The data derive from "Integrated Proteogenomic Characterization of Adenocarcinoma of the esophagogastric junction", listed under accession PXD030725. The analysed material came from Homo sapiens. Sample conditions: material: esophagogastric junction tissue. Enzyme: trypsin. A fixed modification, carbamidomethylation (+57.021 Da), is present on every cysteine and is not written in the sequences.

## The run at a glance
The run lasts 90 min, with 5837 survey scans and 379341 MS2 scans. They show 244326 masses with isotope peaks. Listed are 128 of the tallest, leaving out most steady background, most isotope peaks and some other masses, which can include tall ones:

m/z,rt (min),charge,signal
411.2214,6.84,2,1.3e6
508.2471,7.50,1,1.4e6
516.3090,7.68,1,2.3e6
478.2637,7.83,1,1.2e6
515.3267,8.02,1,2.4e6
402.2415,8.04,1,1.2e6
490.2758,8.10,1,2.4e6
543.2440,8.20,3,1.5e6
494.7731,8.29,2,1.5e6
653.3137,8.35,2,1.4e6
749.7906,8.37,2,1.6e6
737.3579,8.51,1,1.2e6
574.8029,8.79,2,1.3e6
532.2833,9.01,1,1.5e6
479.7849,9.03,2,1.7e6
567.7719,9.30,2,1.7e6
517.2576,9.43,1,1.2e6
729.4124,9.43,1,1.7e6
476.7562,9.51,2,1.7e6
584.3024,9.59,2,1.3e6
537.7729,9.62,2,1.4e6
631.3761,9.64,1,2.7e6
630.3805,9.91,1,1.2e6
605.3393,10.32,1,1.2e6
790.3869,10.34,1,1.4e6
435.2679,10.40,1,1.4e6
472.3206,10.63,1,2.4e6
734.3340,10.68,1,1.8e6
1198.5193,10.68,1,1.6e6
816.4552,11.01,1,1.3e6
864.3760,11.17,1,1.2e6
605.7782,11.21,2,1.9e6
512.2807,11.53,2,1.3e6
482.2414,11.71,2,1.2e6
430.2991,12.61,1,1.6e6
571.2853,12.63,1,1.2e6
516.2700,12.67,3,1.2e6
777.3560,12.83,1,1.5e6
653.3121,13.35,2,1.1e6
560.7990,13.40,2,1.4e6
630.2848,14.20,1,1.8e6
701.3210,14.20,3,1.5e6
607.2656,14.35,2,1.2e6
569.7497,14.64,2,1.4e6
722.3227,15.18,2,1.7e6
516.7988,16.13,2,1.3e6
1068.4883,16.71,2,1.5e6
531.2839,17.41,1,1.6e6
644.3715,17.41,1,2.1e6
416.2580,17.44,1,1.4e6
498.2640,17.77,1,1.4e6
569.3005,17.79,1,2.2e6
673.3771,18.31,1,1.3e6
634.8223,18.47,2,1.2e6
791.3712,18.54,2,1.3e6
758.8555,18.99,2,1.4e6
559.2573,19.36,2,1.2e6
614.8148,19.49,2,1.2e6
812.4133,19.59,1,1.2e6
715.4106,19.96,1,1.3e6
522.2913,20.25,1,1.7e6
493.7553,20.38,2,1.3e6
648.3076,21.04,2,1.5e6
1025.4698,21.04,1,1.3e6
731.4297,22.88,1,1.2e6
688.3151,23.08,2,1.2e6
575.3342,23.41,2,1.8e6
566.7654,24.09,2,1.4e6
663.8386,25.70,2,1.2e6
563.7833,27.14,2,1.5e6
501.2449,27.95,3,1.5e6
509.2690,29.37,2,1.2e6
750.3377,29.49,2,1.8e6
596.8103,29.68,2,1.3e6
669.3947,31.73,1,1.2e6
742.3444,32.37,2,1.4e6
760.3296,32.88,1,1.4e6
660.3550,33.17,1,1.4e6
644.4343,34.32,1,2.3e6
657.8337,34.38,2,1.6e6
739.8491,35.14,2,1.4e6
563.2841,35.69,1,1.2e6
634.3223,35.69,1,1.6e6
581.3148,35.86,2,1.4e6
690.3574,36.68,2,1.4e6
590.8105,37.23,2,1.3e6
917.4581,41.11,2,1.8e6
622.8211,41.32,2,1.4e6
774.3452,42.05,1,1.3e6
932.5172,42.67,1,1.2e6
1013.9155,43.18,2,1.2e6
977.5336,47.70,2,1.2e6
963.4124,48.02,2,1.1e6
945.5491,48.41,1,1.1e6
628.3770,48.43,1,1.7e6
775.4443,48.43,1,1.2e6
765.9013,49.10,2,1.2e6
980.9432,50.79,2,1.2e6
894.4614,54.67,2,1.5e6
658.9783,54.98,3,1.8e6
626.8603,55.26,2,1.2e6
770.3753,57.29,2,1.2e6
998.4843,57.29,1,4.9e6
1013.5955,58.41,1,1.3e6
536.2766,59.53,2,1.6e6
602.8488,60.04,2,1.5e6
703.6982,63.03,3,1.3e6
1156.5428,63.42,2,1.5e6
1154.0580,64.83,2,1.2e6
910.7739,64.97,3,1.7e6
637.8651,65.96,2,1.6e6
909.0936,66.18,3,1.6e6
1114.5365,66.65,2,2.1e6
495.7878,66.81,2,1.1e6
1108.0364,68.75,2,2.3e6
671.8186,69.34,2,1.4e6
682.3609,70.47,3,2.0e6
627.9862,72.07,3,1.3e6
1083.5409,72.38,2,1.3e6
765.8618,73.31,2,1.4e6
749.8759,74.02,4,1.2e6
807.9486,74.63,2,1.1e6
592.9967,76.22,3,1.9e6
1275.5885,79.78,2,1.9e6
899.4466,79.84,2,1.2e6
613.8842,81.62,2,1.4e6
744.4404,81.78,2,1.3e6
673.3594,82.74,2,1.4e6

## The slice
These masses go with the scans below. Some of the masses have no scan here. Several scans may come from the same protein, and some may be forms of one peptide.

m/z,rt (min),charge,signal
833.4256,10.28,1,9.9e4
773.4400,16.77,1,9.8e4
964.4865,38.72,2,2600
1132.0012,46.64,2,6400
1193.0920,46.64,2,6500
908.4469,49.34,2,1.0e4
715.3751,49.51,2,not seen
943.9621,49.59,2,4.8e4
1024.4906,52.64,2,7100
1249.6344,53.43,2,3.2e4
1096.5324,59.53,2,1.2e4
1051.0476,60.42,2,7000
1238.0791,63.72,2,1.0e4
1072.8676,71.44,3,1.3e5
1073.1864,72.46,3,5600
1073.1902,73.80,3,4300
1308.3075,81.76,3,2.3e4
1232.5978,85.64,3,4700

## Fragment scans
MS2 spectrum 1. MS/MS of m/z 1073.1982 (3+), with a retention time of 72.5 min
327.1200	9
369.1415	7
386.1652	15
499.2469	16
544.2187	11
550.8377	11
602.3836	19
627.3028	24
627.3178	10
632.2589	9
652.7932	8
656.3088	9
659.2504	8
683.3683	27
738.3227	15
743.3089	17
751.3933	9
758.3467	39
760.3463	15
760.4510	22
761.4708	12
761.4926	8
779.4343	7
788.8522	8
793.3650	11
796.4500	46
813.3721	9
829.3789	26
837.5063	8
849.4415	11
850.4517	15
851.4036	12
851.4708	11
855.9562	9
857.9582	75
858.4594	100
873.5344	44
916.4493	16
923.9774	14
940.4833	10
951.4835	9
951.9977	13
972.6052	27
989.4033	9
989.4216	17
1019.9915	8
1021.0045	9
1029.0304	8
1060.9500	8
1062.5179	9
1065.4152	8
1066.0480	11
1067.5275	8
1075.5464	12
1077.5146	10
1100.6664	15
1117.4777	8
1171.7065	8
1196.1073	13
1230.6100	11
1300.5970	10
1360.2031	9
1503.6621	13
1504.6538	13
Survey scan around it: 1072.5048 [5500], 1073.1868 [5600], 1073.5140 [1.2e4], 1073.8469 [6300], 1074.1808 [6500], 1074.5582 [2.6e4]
Peak annotations: b4-NH3 at 369.14 | b4 at 386.17 | b5 at 499.25 | int PGCTQ at 544.22 | y11++ at 550.84 | y6 at 602.38 | b6 at 627.30 | b7 at 758.35 | y8 at 760.45 | b8 at 829.38 | y17-NH3++ at 849.44 | y17++ at 857.96 | y17++ isotope at 858.46 | y9 at 873.53 | y10 at 972.61 | b9 at 989.42 | prec-NH3+++ at 1067.53 | y11 at 1100.67 | b10 at 1117.48 | y12 at 1171.71 | y24++ at 1230.61 | b14 at 1503.66 | b14 isotope at 1504.65
Assignment: AN[+0.9840]QAIQMACQSLGEPGCTQAQVLSAATIVAK
Probability correct: 0.70
Runners-up: ANQ[+0.9840]AIQMACQSLGEPGCTQAQVLSAATIVAK 0.15; anything else 0.15

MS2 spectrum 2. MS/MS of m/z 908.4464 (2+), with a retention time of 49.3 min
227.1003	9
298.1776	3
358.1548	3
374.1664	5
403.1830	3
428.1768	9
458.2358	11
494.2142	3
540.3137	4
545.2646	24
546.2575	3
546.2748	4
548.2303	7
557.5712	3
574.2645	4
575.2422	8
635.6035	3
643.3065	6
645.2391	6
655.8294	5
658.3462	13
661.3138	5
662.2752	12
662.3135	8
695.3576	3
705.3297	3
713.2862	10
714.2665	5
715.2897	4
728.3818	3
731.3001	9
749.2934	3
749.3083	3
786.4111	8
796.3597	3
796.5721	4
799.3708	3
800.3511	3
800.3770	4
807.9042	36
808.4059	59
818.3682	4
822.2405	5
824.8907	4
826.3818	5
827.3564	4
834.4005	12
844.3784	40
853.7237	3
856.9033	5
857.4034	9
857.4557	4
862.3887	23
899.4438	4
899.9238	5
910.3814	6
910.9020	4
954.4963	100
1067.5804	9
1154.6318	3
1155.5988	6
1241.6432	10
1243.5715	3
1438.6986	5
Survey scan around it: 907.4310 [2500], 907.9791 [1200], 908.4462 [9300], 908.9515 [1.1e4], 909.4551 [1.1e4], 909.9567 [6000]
Peak annotations: int PE at 227.10 | int SIP at 298.18 | int PEF at 374.17 | b4 at 428.18 | y4 at 458.24 | y5 at 545.26 | int PEFSS at 548.23 | b5 at 575.24 | b6-NH3 at 645.24 | y6 at 658.35 | int PEFSSI at 661.31 | b6 at 662.28 | b7-H2O at 731.30 | b7 at 749.31 | y7 at 786.41 | y15++ at 807.90 | y15++ isotope at 808.41 | a8 at 834.40 | b8-H2O at 844.38 | y8 at 857.46 | b8 at 862.39 | prec-H2O++ at 899.44 | prec-NH3++ at 899.92 | y9 at 954.50 | y10 at 1067.58 | y12 at 1241.64 | b14-NH3 at 1438.70
Assignment: SNPEFSSIPAQISPEGR
Probability correct: 0.99

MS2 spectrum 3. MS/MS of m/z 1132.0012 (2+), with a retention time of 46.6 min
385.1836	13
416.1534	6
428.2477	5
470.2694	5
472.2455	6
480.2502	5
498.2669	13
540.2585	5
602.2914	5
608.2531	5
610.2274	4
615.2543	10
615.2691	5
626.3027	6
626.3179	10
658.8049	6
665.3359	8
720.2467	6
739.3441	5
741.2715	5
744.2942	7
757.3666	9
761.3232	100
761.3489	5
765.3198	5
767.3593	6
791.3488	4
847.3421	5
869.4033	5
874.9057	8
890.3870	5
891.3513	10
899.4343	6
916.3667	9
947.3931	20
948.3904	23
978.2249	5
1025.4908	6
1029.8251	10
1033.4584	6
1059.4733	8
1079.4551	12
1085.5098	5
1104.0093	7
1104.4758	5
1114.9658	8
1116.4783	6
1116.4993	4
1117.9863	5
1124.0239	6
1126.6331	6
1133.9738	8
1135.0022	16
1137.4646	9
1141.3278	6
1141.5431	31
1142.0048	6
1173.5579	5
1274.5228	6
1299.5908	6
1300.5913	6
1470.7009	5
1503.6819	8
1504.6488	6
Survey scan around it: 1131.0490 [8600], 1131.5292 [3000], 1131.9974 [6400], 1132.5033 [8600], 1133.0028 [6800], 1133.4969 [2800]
Peak annotations: b4 at 385.18 | a5 at 470.27 | b5-H2O at 480.25 | b5 at 498.27 | int PGCTQA at 615.25 | b6 at 626.32 | b7-H2O at 739.34 | y7-NH3 at 744.29 | b7 at 757.37 | y7 at 761.32 | y9 at 947.39 | y9 isotope at 948.39 | b10 at 1116.50 | b12-NH3 at 1299.59 | b12-NH3 isotope at 1300.59
Assignment: ANQAIQMACQSLGEPGCTQAQ
Probability correct: 0.90

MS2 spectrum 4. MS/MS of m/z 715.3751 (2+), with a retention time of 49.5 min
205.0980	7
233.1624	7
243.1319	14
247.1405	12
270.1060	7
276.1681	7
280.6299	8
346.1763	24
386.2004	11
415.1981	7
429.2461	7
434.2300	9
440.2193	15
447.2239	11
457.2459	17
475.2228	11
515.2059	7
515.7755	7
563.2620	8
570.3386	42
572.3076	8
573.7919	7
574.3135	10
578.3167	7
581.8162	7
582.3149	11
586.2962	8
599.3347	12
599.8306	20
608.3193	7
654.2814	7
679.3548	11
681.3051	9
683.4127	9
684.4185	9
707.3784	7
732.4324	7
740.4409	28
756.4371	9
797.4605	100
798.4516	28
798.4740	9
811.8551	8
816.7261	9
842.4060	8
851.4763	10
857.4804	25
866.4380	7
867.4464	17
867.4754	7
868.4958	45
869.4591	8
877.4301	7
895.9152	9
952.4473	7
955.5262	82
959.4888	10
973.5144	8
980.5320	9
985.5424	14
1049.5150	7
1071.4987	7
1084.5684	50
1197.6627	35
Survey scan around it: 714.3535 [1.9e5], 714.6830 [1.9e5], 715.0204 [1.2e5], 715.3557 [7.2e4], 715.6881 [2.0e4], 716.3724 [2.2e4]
Peak annotations: a2 at 205.10 | int LE at 243.13 | b3 at 346.18 | y4-NH3 at 440.22 | a4 at 447.22 | y4 at 457.25 | b4 at 475.22 | y5 at 570.34 | y12++ at 599.33 | y6 at 683.41 | y7 at 740.44 | y8 at 797.46 | b9-H2O at 842.41 | y9-NH3 at 851.48 | y9 at 868.50 | y10 at 955.53 | b10 at 973.51 | y11 at 1084.57 | y12 at 1197.66
Assignment: TMLESAGGLIQT[-18.0106]AR
Probability correct: 0.85
Runners-up: anything else 0.15

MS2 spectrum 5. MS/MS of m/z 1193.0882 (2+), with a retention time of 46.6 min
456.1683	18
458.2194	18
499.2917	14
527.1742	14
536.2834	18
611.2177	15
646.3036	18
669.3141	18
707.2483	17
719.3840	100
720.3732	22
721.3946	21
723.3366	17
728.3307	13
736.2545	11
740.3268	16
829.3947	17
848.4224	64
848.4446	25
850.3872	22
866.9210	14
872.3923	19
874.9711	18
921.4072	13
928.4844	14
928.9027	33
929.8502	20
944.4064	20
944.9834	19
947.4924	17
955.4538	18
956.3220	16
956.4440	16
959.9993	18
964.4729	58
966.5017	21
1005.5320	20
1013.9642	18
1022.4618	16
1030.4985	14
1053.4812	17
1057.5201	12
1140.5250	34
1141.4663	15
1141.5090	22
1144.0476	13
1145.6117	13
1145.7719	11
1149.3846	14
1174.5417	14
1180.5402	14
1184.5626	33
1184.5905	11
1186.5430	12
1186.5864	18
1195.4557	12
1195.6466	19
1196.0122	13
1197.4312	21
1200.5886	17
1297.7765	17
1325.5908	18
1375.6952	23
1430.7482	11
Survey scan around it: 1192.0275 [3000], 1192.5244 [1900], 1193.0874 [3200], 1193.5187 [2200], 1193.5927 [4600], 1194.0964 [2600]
Peak annotations: b5 at 458.22 | b7 at 669.31 | y6 at 719.38 | y7 at 848.42 | y8 at 947.49 | b10 at 955.45 | y18++ at 964.47 | b12 at 1140.53 | prec-NH3++ at 1184.59 | b14 at 1325.59 | y13 at 1430.75
Assignment: VGVSDPNSQAGQQGLVEPTQFAR
Probability correct: 0.90

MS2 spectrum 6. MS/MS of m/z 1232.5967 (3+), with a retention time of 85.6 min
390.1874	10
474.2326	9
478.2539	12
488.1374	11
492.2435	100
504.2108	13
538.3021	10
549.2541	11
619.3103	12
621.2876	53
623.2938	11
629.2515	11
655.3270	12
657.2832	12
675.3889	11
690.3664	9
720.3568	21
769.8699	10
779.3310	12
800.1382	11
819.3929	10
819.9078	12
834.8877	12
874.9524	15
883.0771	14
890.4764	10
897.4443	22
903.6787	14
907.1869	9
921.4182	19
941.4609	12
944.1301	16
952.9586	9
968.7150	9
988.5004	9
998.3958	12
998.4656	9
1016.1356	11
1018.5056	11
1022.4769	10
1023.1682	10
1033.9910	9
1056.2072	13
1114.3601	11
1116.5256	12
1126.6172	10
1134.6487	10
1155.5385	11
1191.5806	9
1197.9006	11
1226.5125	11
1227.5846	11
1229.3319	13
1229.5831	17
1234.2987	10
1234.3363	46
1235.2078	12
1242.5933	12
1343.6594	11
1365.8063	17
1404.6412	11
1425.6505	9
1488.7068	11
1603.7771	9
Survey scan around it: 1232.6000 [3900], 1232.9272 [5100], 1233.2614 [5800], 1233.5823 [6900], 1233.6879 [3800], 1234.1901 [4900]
Peak annotations: y4-H2O at 474.23 | y4 at 492.24 | b5 at 549.25 | y5 at 621.29 | y6 at 720.36 | b7 at 779.33 | y8 at 890.48 | b9 at 921.42 | y9 at 1018.51 | b14 at 1425.65 | y15 at 1603.78
Assignment: ALCGFTEAAAQAAYLVGVSDPNSQAGQQGLVEPTQF
Probability correct: 0.90

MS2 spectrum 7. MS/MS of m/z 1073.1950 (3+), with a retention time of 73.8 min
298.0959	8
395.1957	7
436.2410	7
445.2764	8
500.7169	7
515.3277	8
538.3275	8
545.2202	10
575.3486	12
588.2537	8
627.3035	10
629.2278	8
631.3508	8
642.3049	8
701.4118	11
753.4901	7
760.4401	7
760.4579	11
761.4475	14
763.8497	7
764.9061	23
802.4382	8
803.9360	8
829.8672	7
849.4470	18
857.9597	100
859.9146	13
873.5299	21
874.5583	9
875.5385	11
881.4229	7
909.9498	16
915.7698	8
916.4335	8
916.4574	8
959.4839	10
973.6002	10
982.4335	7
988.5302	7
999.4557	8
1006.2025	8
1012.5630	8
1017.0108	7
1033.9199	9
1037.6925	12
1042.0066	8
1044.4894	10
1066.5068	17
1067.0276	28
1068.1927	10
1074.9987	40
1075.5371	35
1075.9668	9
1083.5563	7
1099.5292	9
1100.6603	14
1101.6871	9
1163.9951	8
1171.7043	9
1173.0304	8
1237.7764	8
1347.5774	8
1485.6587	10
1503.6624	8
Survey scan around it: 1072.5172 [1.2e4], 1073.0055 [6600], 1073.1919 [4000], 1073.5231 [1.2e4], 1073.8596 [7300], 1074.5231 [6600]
Peak annotations: b6 at 627.30 | y8 at 760.46 | y17-NH3++ at 849.45 | y17++ at 857.96 | y9 at 873.53 | y11 at 1100.66 | y12 at 1171.70 | b14-H2O at 1485.66 | b14 at 1503.66
Assignment: AN[+0.9840]QAIQMACQSLGEPGCTQAQVLSAATIVAK
Probability correct: 0.35
Runners-up: ANQ[+0.9840]AIQMACQSLGEPGCTQAQVLSAATIVAK 0.10; ANQAIQ[+0.9840]MACQSLGEPGCTQAQVLSAATIVAK 0.10; anything else 0.45

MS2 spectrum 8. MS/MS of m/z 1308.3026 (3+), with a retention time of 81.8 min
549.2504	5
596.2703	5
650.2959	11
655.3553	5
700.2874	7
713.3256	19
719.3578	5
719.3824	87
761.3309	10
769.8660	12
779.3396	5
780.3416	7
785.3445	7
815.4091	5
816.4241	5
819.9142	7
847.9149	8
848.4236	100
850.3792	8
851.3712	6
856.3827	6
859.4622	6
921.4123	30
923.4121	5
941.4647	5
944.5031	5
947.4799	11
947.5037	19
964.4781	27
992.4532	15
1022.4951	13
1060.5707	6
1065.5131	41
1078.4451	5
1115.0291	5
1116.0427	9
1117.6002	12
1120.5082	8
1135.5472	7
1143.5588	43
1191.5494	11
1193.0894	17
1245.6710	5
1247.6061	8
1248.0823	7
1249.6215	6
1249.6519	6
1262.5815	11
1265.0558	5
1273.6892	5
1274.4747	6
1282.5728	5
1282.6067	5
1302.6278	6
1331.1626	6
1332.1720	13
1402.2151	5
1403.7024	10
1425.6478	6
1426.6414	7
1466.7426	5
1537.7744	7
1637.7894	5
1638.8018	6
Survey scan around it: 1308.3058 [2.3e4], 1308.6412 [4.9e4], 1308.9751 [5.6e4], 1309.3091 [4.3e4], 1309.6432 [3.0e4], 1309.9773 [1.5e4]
Relative to scan 6, the neutral mass is about 227.12 Da heavier. Recurring here: that scan's b5, b7, b9 and b14. Shifted by that mass: that scan's y5 to 848.42 (y7 here), y8 to 1117.60 (y10 here).
Peak annotations: b5 at 549.25 | b6 at 650.30 | y6 at 719.38 | b7-H2O at 761.33 | b7 at 779.34 | y15++ at 815.41 | y7 at 848.42 | b8 at 850.38 | b9 at 921.41 | y8 at 947.50 | y18++ at 964.48 | b10 at 992.45 | y9 at 1060.57 | y20++ at 1065.51 | y21++ at 1115.03 | y10 at 1117.60 | b11 at 1120.51 | y22++ at 1143.56 | b12 at 1191.55 | y23++ at 1193.09 | y11 at 1245.67 | y24++ at 1249.62 | b13 at 1262.58 | prec-NH3+++ at 1302.63 | y25++ at 1331.16 | y27++ at 1402.22 | b14 at 1425.65 | b14 isotope at 1426.64 | b16 at 1637.79 | b16 isotope at 1638.80
Assignment: ALCGFTEAAAQAAYLVGVSDPNSQAGQQGLVEPTQFAR
Probability correct: 0.99

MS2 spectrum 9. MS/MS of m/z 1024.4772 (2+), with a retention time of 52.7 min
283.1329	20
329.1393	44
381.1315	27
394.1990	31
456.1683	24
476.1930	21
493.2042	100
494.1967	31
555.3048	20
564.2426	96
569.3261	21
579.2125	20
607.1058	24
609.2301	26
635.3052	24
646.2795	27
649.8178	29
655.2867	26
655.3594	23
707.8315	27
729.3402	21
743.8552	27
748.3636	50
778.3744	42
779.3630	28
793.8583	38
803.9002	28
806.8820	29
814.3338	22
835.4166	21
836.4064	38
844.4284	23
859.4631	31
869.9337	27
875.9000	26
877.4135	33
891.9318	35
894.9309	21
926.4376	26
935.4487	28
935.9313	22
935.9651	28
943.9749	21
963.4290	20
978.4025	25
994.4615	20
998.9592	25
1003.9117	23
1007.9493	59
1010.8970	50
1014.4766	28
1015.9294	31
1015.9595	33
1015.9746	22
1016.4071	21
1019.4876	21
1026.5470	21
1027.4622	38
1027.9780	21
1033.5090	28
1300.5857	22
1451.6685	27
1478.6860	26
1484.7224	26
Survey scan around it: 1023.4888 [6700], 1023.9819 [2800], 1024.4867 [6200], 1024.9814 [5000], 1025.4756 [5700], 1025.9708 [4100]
Peak annotations: y4 at 493.20 | y5 at 564.24 | y7 at 748.36 | b15++ at 778.37 | b17++ at 891.93 | b18-H2O++ at 926.44 | b18++ at 935.45 | prec-NH3++ at 1015.96 | b12 at 1300.59 | y13 at 1451.67 | b14 at 1484.72
Assignment: DKAPGQLECETAIAALNSC
Probability correct: 0.40
Runners-up: anything else 0.60

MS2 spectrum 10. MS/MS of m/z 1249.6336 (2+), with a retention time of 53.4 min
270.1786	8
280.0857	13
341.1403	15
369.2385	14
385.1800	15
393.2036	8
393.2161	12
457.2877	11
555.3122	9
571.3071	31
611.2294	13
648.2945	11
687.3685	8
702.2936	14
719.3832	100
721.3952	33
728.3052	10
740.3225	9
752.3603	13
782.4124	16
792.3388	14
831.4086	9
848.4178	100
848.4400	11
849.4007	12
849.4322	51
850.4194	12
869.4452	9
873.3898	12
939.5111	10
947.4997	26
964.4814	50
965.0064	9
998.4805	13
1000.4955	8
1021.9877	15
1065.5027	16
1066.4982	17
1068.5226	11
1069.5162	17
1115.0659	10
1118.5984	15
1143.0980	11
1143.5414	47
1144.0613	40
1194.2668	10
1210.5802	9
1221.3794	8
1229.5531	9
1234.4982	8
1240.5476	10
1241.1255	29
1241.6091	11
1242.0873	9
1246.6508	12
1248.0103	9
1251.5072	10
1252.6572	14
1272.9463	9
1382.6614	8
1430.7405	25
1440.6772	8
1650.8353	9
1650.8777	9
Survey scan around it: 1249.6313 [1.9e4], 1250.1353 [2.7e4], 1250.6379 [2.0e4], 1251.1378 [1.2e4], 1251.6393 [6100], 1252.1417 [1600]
Relative to scan 5, the neutral mass is about 113.09 Da heavier. Shared peaks include scan 5's y6, y7, y8, y13 and y18++. Moved by the same mass: scan 5's b5 to 571.31 (b6 here), b7 to 782.41 (b8 here), b10 to 1068.52 (b11 here).
Peak annotations: b3 at 270.18 | int QAGQ at 385.18 | b6 at 571.31 | y12++ at 687.37 | y6 at 719.38 | b8 at 782.41 | y7-NH3 at 831.41 | y7 at 848.42 | y16-NH3++ at 850.42 | b9 at 869.45 | y8 at 947.50 | y18++ at 964.48 | y19++ at 1021.99 | y20++ at 1065.50 | b11 at 1068.52 | y21++ at 1115.07 | y22++ at 1143.54 | prec-NH3++ at 1241.13 | y13 at 1430.74 | b17 at 1650.84
Assignment: LVGVSDPNSQAGQQGLVEPTQFAR
Probability correct: 0.99

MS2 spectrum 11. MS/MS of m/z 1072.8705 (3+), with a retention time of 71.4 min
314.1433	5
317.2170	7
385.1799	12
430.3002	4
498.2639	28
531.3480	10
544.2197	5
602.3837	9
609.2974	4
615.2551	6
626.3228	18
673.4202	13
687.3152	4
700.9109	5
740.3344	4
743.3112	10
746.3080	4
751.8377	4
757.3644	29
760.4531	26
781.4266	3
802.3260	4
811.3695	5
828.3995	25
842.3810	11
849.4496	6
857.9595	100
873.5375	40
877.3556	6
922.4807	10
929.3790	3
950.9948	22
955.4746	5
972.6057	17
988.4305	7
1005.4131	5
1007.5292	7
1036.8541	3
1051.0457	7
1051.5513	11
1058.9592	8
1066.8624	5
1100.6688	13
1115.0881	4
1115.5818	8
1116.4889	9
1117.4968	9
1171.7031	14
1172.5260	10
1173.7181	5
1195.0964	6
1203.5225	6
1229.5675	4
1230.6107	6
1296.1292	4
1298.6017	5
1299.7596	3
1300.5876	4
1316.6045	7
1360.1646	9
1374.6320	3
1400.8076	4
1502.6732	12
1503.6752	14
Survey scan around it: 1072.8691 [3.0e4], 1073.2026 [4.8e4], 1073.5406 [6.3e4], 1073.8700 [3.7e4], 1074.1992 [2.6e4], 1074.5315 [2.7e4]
Against scan 3, this peptide measures about 953.60 Da heavier. Shared peaks include that scan's b4, b5, b6, b7 and b10.
Peak annotations: b3 at 314.14 | y3 at 317.22 | b4 at 385.18 | y4 at 430.30 | b5 at 498.26 | y5 at 531.35 | int PGCTQ at 544.22 | y6 at 602.38 | b6-NH3 at 609.30 | int PGCTQA at 615.26 | b6 at 626.32 | y7 at 673.42 | y14++ at 700.91 | b7-NH3 at 740.33 | b7 at 757.36 | y8 at 760.45 | b8-NH3 at 811.37 | b8 at 828.40 | y17-NH3++ at 849.45 | y17++ at 857.96 | y9 at 873.54 | y18++ at 922.48 | y19++ at 950.99 | y10 at 972.61 | b9 at 988.43 | y20++ at 1007.53 | y21++ at 1051.05 | y21++ isotope at 1051.55 | prec-H2O+++ at 1066.86 | y11 at 1100.67 | y22++ at 1115.09 | y22++ isotope at 1115.58 | b10 at 1116.49 | b10 isotope at 1117.50 | y12 at 1171.70 | y23++ at 1195.10 | b11 at 1203.52 | y24++ at 1230.61 | y25++ at 1296.13 | b12-H2O at 1298.60 | y13 at 1299.76 | b12 at 1316.60 | y26++ at 1360.16 | y14 at 1400.81 | b14 at 1502.67 | b14 isotope at 1503.68
Assignment: ANQAIQMACQSLGEPGCTQAQVLSAATIVAK
Probability correct: 0.99

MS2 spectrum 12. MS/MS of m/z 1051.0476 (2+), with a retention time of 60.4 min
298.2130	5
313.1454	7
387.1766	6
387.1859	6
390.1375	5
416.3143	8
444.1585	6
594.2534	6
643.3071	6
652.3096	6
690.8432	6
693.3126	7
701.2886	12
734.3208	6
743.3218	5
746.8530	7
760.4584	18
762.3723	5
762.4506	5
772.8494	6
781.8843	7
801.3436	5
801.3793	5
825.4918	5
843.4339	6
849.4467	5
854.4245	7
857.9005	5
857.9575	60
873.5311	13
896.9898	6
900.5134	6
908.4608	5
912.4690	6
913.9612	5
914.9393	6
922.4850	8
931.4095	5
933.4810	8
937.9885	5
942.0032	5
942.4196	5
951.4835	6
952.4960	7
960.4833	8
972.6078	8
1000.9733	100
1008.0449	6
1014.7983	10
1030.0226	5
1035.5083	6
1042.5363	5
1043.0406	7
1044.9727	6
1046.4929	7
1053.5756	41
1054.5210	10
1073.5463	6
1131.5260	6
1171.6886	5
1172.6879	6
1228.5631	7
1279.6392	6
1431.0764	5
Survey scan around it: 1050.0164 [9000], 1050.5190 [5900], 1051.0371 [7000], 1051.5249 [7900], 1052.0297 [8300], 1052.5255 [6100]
Relative to scan 11, the neutral mass is about 1115.51 Da lighter. Shared peaks include that scan's y8, y9, y10, y12, y17++ and y18++.
Peak annotations: b4 at 387.19 | b7 at 701.29 | y8 at 760.46 | y17-NH3++ at 849.45 | y17++ at 857.96 | y9 at 873.53 | y18-NH3++ at 913.96 | y18++ at 922.49 | y19-H2O++ at 942.00 | y10 at 972.61 | prec-NH3++ at 1042.54 | prec-NH3++ isotope at 1043.04 | y12 at 1171.69 | y12 isotope at 1172.69 | b12 at 1228.56
Assignment: SLGEPGCTQAQVLSAATIVAK
Probability correct: 0.90

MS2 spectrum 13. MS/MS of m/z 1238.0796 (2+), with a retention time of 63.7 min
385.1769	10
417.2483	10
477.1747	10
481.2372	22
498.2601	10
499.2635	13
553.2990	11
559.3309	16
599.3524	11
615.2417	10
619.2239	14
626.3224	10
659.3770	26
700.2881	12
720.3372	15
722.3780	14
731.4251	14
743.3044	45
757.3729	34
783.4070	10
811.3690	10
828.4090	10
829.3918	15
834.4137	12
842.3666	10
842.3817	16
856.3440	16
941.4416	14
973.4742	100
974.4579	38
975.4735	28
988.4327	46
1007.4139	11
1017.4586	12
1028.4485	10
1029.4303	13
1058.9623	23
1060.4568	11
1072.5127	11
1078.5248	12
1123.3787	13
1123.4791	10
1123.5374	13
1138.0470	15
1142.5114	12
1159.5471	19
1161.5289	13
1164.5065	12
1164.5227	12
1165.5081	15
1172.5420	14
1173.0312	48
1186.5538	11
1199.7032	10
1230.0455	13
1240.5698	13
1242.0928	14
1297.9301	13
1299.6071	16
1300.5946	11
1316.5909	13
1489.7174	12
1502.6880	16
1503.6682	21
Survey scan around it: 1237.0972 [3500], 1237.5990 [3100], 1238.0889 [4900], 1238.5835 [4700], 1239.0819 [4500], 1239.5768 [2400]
Compared with scan 3, this peptide measures about 212.16 Da heavier. Shared peaks include that scan's b4, b5, b6 and b7. Moved by the same mass: that scan's y7 to 973.47 (y9 here), y9 to 1159.55 (y11 here).
Peak annotations: b4 at 385.18 | b5-NH3 at 481.24 | b5 at 498.26 | b6 at 626.32 | y6 at 659.38 | b7 at 757.37 | b8-NH3 at 811.37 | b8 at 828.41 | y9 at 973.47 | b9 at 988.43 | y11-NH3 at 1142.51 | y11 at 1159.55 | b12-NH3 at 1299.61 | b12 at 1316.59 | b14 at 1502.69
Assignment: ANQAIQMACQSLGEPGCTQAQVL
Probability correct: 0.90

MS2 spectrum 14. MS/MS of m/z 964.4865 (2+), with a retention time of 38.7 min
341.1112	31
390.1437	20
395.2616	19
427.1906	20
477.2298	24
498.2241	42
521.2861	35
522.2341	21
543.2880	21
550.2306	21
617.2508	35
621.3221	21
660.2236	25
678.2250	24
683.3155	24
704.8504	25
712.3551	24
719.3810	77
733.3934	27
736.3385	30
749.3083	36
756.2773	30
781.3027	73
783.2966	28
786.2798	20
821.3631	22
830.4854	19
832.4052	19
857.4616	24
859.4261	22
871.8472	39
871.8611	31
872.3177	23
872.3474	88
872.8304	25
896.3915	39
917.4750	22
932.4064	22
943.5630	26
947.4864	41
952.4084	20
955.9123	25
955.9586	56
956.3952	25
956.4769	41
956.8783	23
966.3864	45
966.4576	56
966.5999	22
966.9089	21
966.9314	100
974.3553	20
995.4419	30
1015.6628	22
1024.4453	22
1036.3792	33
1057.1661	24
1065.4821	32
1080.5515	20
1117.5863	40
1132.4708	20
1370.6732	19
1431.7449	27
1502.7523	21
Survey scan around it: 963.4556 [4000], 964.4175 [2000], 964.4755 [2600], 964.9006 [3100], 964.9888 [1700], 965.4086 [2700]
Against scan 5, this peptide measures about 457.20 Da lighter. Recurring here: scan 5's y6 and y8. Moved by the same mass: scan 5's b12 to 683.32 (b7 here).
Peak annotations: b4 at 427.19 | b5 at 498.22 | y4 at 521.29 | b7 at 683.32 | y6 at 719.38 | y8 at 947.49 | prec-NH3++ at 955.96 | b11 at 1080.55 | y10 at 1117.59
Assignment: PNSQAGQQGLVEPTQFAR
Probability correct: 0.80
Runners-up: anything else 0.20

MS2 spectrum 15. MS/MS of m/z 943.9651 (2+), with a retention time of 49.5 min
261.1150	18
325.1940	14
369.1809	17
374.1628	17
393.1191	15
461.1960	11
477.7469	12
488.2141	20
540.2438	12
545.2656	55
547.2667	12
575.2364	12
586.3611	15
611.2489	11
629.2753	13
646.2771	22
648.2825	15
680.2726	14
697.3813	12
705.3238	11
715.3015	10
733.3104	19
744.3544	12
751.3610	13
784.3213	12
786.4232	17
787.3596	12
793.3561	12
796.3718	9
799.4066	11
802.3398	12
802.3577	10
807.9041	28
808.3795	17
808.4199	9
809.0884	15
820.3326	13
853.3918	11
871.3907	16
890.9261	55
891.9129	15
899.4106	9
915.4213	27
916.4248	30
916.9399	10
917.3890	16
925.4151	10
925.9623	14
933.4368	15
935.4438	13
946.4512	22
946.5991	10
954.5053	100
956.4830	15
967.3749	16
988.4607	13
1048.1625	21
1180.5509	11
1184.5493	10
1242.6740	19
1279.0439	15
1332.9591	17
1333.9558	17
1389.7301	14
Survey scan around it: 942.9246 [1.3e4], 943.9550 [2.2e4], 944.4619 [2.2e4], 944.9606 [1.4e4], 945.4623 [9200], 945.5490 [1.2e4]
Against scan 2, the neutral mass is about 71.04 Da heavier. Shared peaks include scan 2's y5, y7, y9 and y15++. Shifted by that mass: scan 2's b5 to 646.28 (b6 here), b6 to 733.31 (b7 here), b7 to 820.33 (b8 here), b8 to 933.44 (b9 here).
Peak annotations: y9++ at 477.75 | int NPEF at 488.21 | y5 at 545.27 | b6 at 646.28 | b7-H2O at 715.30 | b7 at 733.31 | y7 at 786.42 | y15-NH3++ at 799.41 | b8-H2O at 802.34 | y15++ at 807.90 | b8 at 820.33 | b9-H2O at 915.42 | b9-H2O isotope at 916.42 | b9 at 933.44 | prec-NH3++ at 935.44 | y9 at 954.51
Assignment: ASNPEFSSIPAQISPEGR
Probability correct: 0.80
Runners-up: anything else 0.20

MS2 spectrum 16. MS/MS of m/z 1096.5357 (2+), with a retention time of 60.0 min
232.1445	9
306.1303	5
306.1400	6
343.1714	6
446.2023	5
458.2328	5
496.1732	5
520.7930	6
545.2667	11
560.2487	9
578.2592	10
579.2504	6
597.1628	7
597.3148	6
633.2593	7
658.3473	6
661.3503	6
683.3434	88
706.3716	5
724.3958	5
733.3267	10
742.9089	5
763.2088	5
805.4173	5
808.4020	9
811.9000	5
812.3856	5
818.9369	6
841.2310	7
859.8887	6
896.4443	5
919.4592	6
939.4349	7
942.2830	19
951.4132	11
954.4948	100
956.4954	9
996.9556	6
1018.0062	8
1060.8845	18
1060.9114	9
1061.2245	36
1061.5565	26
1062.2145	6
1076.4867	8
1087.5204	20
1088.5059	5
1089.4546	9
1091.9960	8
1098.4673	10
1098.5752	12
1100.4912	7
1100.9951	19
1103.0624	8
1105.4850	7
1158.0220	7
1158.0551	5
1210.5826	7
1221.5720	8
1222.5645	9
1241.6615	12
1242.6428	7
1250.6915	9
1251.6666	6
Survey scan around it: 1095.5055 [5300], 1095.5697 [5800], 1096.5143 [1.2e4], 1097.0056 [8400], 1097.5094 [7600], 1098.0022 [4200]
Against scan 2, the neutral mass is about 376.18 Da heavier. Shared peaks include scan 2's y4, y5, y6, y9 and y12. Shifted by that mass: that scan's b5 to 951.41 (b9 here).
Peak annotations: y2 at 232.14 | b3 at 306.14 | y3-H2O at 343.17 | b5-H2O at 446.20 | y4 at 458.23 | y5 at 545.27 | b6-H2O at 560.25 | b6 at 578.26 | y6 at 658.35 | b9 at 951.41 | y9 at 954.49 | prec-H2O++ at 1087.52 | y12 at 1241.66
Assignment: SAFASNPEFSSIPAQISPEGR
Probability correct: 0.90

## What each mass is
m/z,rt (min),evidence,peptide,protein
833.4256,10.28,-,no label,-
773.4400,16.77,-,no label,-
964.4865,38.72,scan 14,PNSQAGQQGLVEPTQFAR (uncertain),"TLN1, if the peptide is right"
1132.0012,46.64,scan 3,ANQAIQMACQSLGEPGCTQAQ,TLN1
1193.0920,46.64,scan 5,VGVSDPNSQAGQQGLVEPTQFAR,TLN1
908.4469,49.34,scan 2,SNPEFSSIPAQISPEGR,TLN1
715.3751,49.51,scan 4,TMLESAGGLIQT[-18.0106]AR,TLN1
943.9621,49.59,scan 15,ASNPEFSSIPAQISPEGR (uncertain),"TLN1, if the peptide is right"
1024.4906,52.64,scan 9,DKAPGQLECETAIAALNSC (only a guess),"TLN1, if the peptide is right"
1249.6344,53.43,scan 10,LVGVSDPNSQAGQQGLVEPTQFAR,TLN1
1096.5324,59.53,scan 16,SAFASNPEFSSIPAQISPEGR,TLN1
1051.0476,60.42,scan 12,SLGEPGCTQAQVLSAATIVAK,TLN1
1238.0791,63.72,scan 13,ANQAIQMACQSLGEPGCTQAQVL,TLN1
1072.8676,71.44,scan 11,ANQAIQMACQSLGEPGCTQAQVLSAATIVAK,TLN1
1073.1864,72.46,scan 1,AN[+0.9840]QAIQMACQSLGEPGCTQAQVLSAATIVAK (site uncertain),TLN1
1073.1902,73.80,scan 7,AN[+0.9840]QAIQMACQSLGEPGCTQAQVLSAATIVAK (only a guess),"TLN1, if the peptide is right"
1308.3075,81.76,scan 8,ALCGFTEAAAQAAYLVGVSDPNSQAGQQGLVEPTQFAR,TLN1
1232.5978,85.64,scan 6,ALCGFTEAAAQAAYLVGVSDPNSQAGQQGLVEPTQF,TLN1

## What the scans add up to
- Scans 1, 2, 3, 4, 5, 6, 8, 10, 11, 12, 13 and 16: 11 peptides of Talin-1 (TLN1, Q9Y490). These scans cover residues 1432-1500, 1573-1593 and 1605-1618 of its 2541 residues. Scans 7, 9, 14 and 15 may belong here too.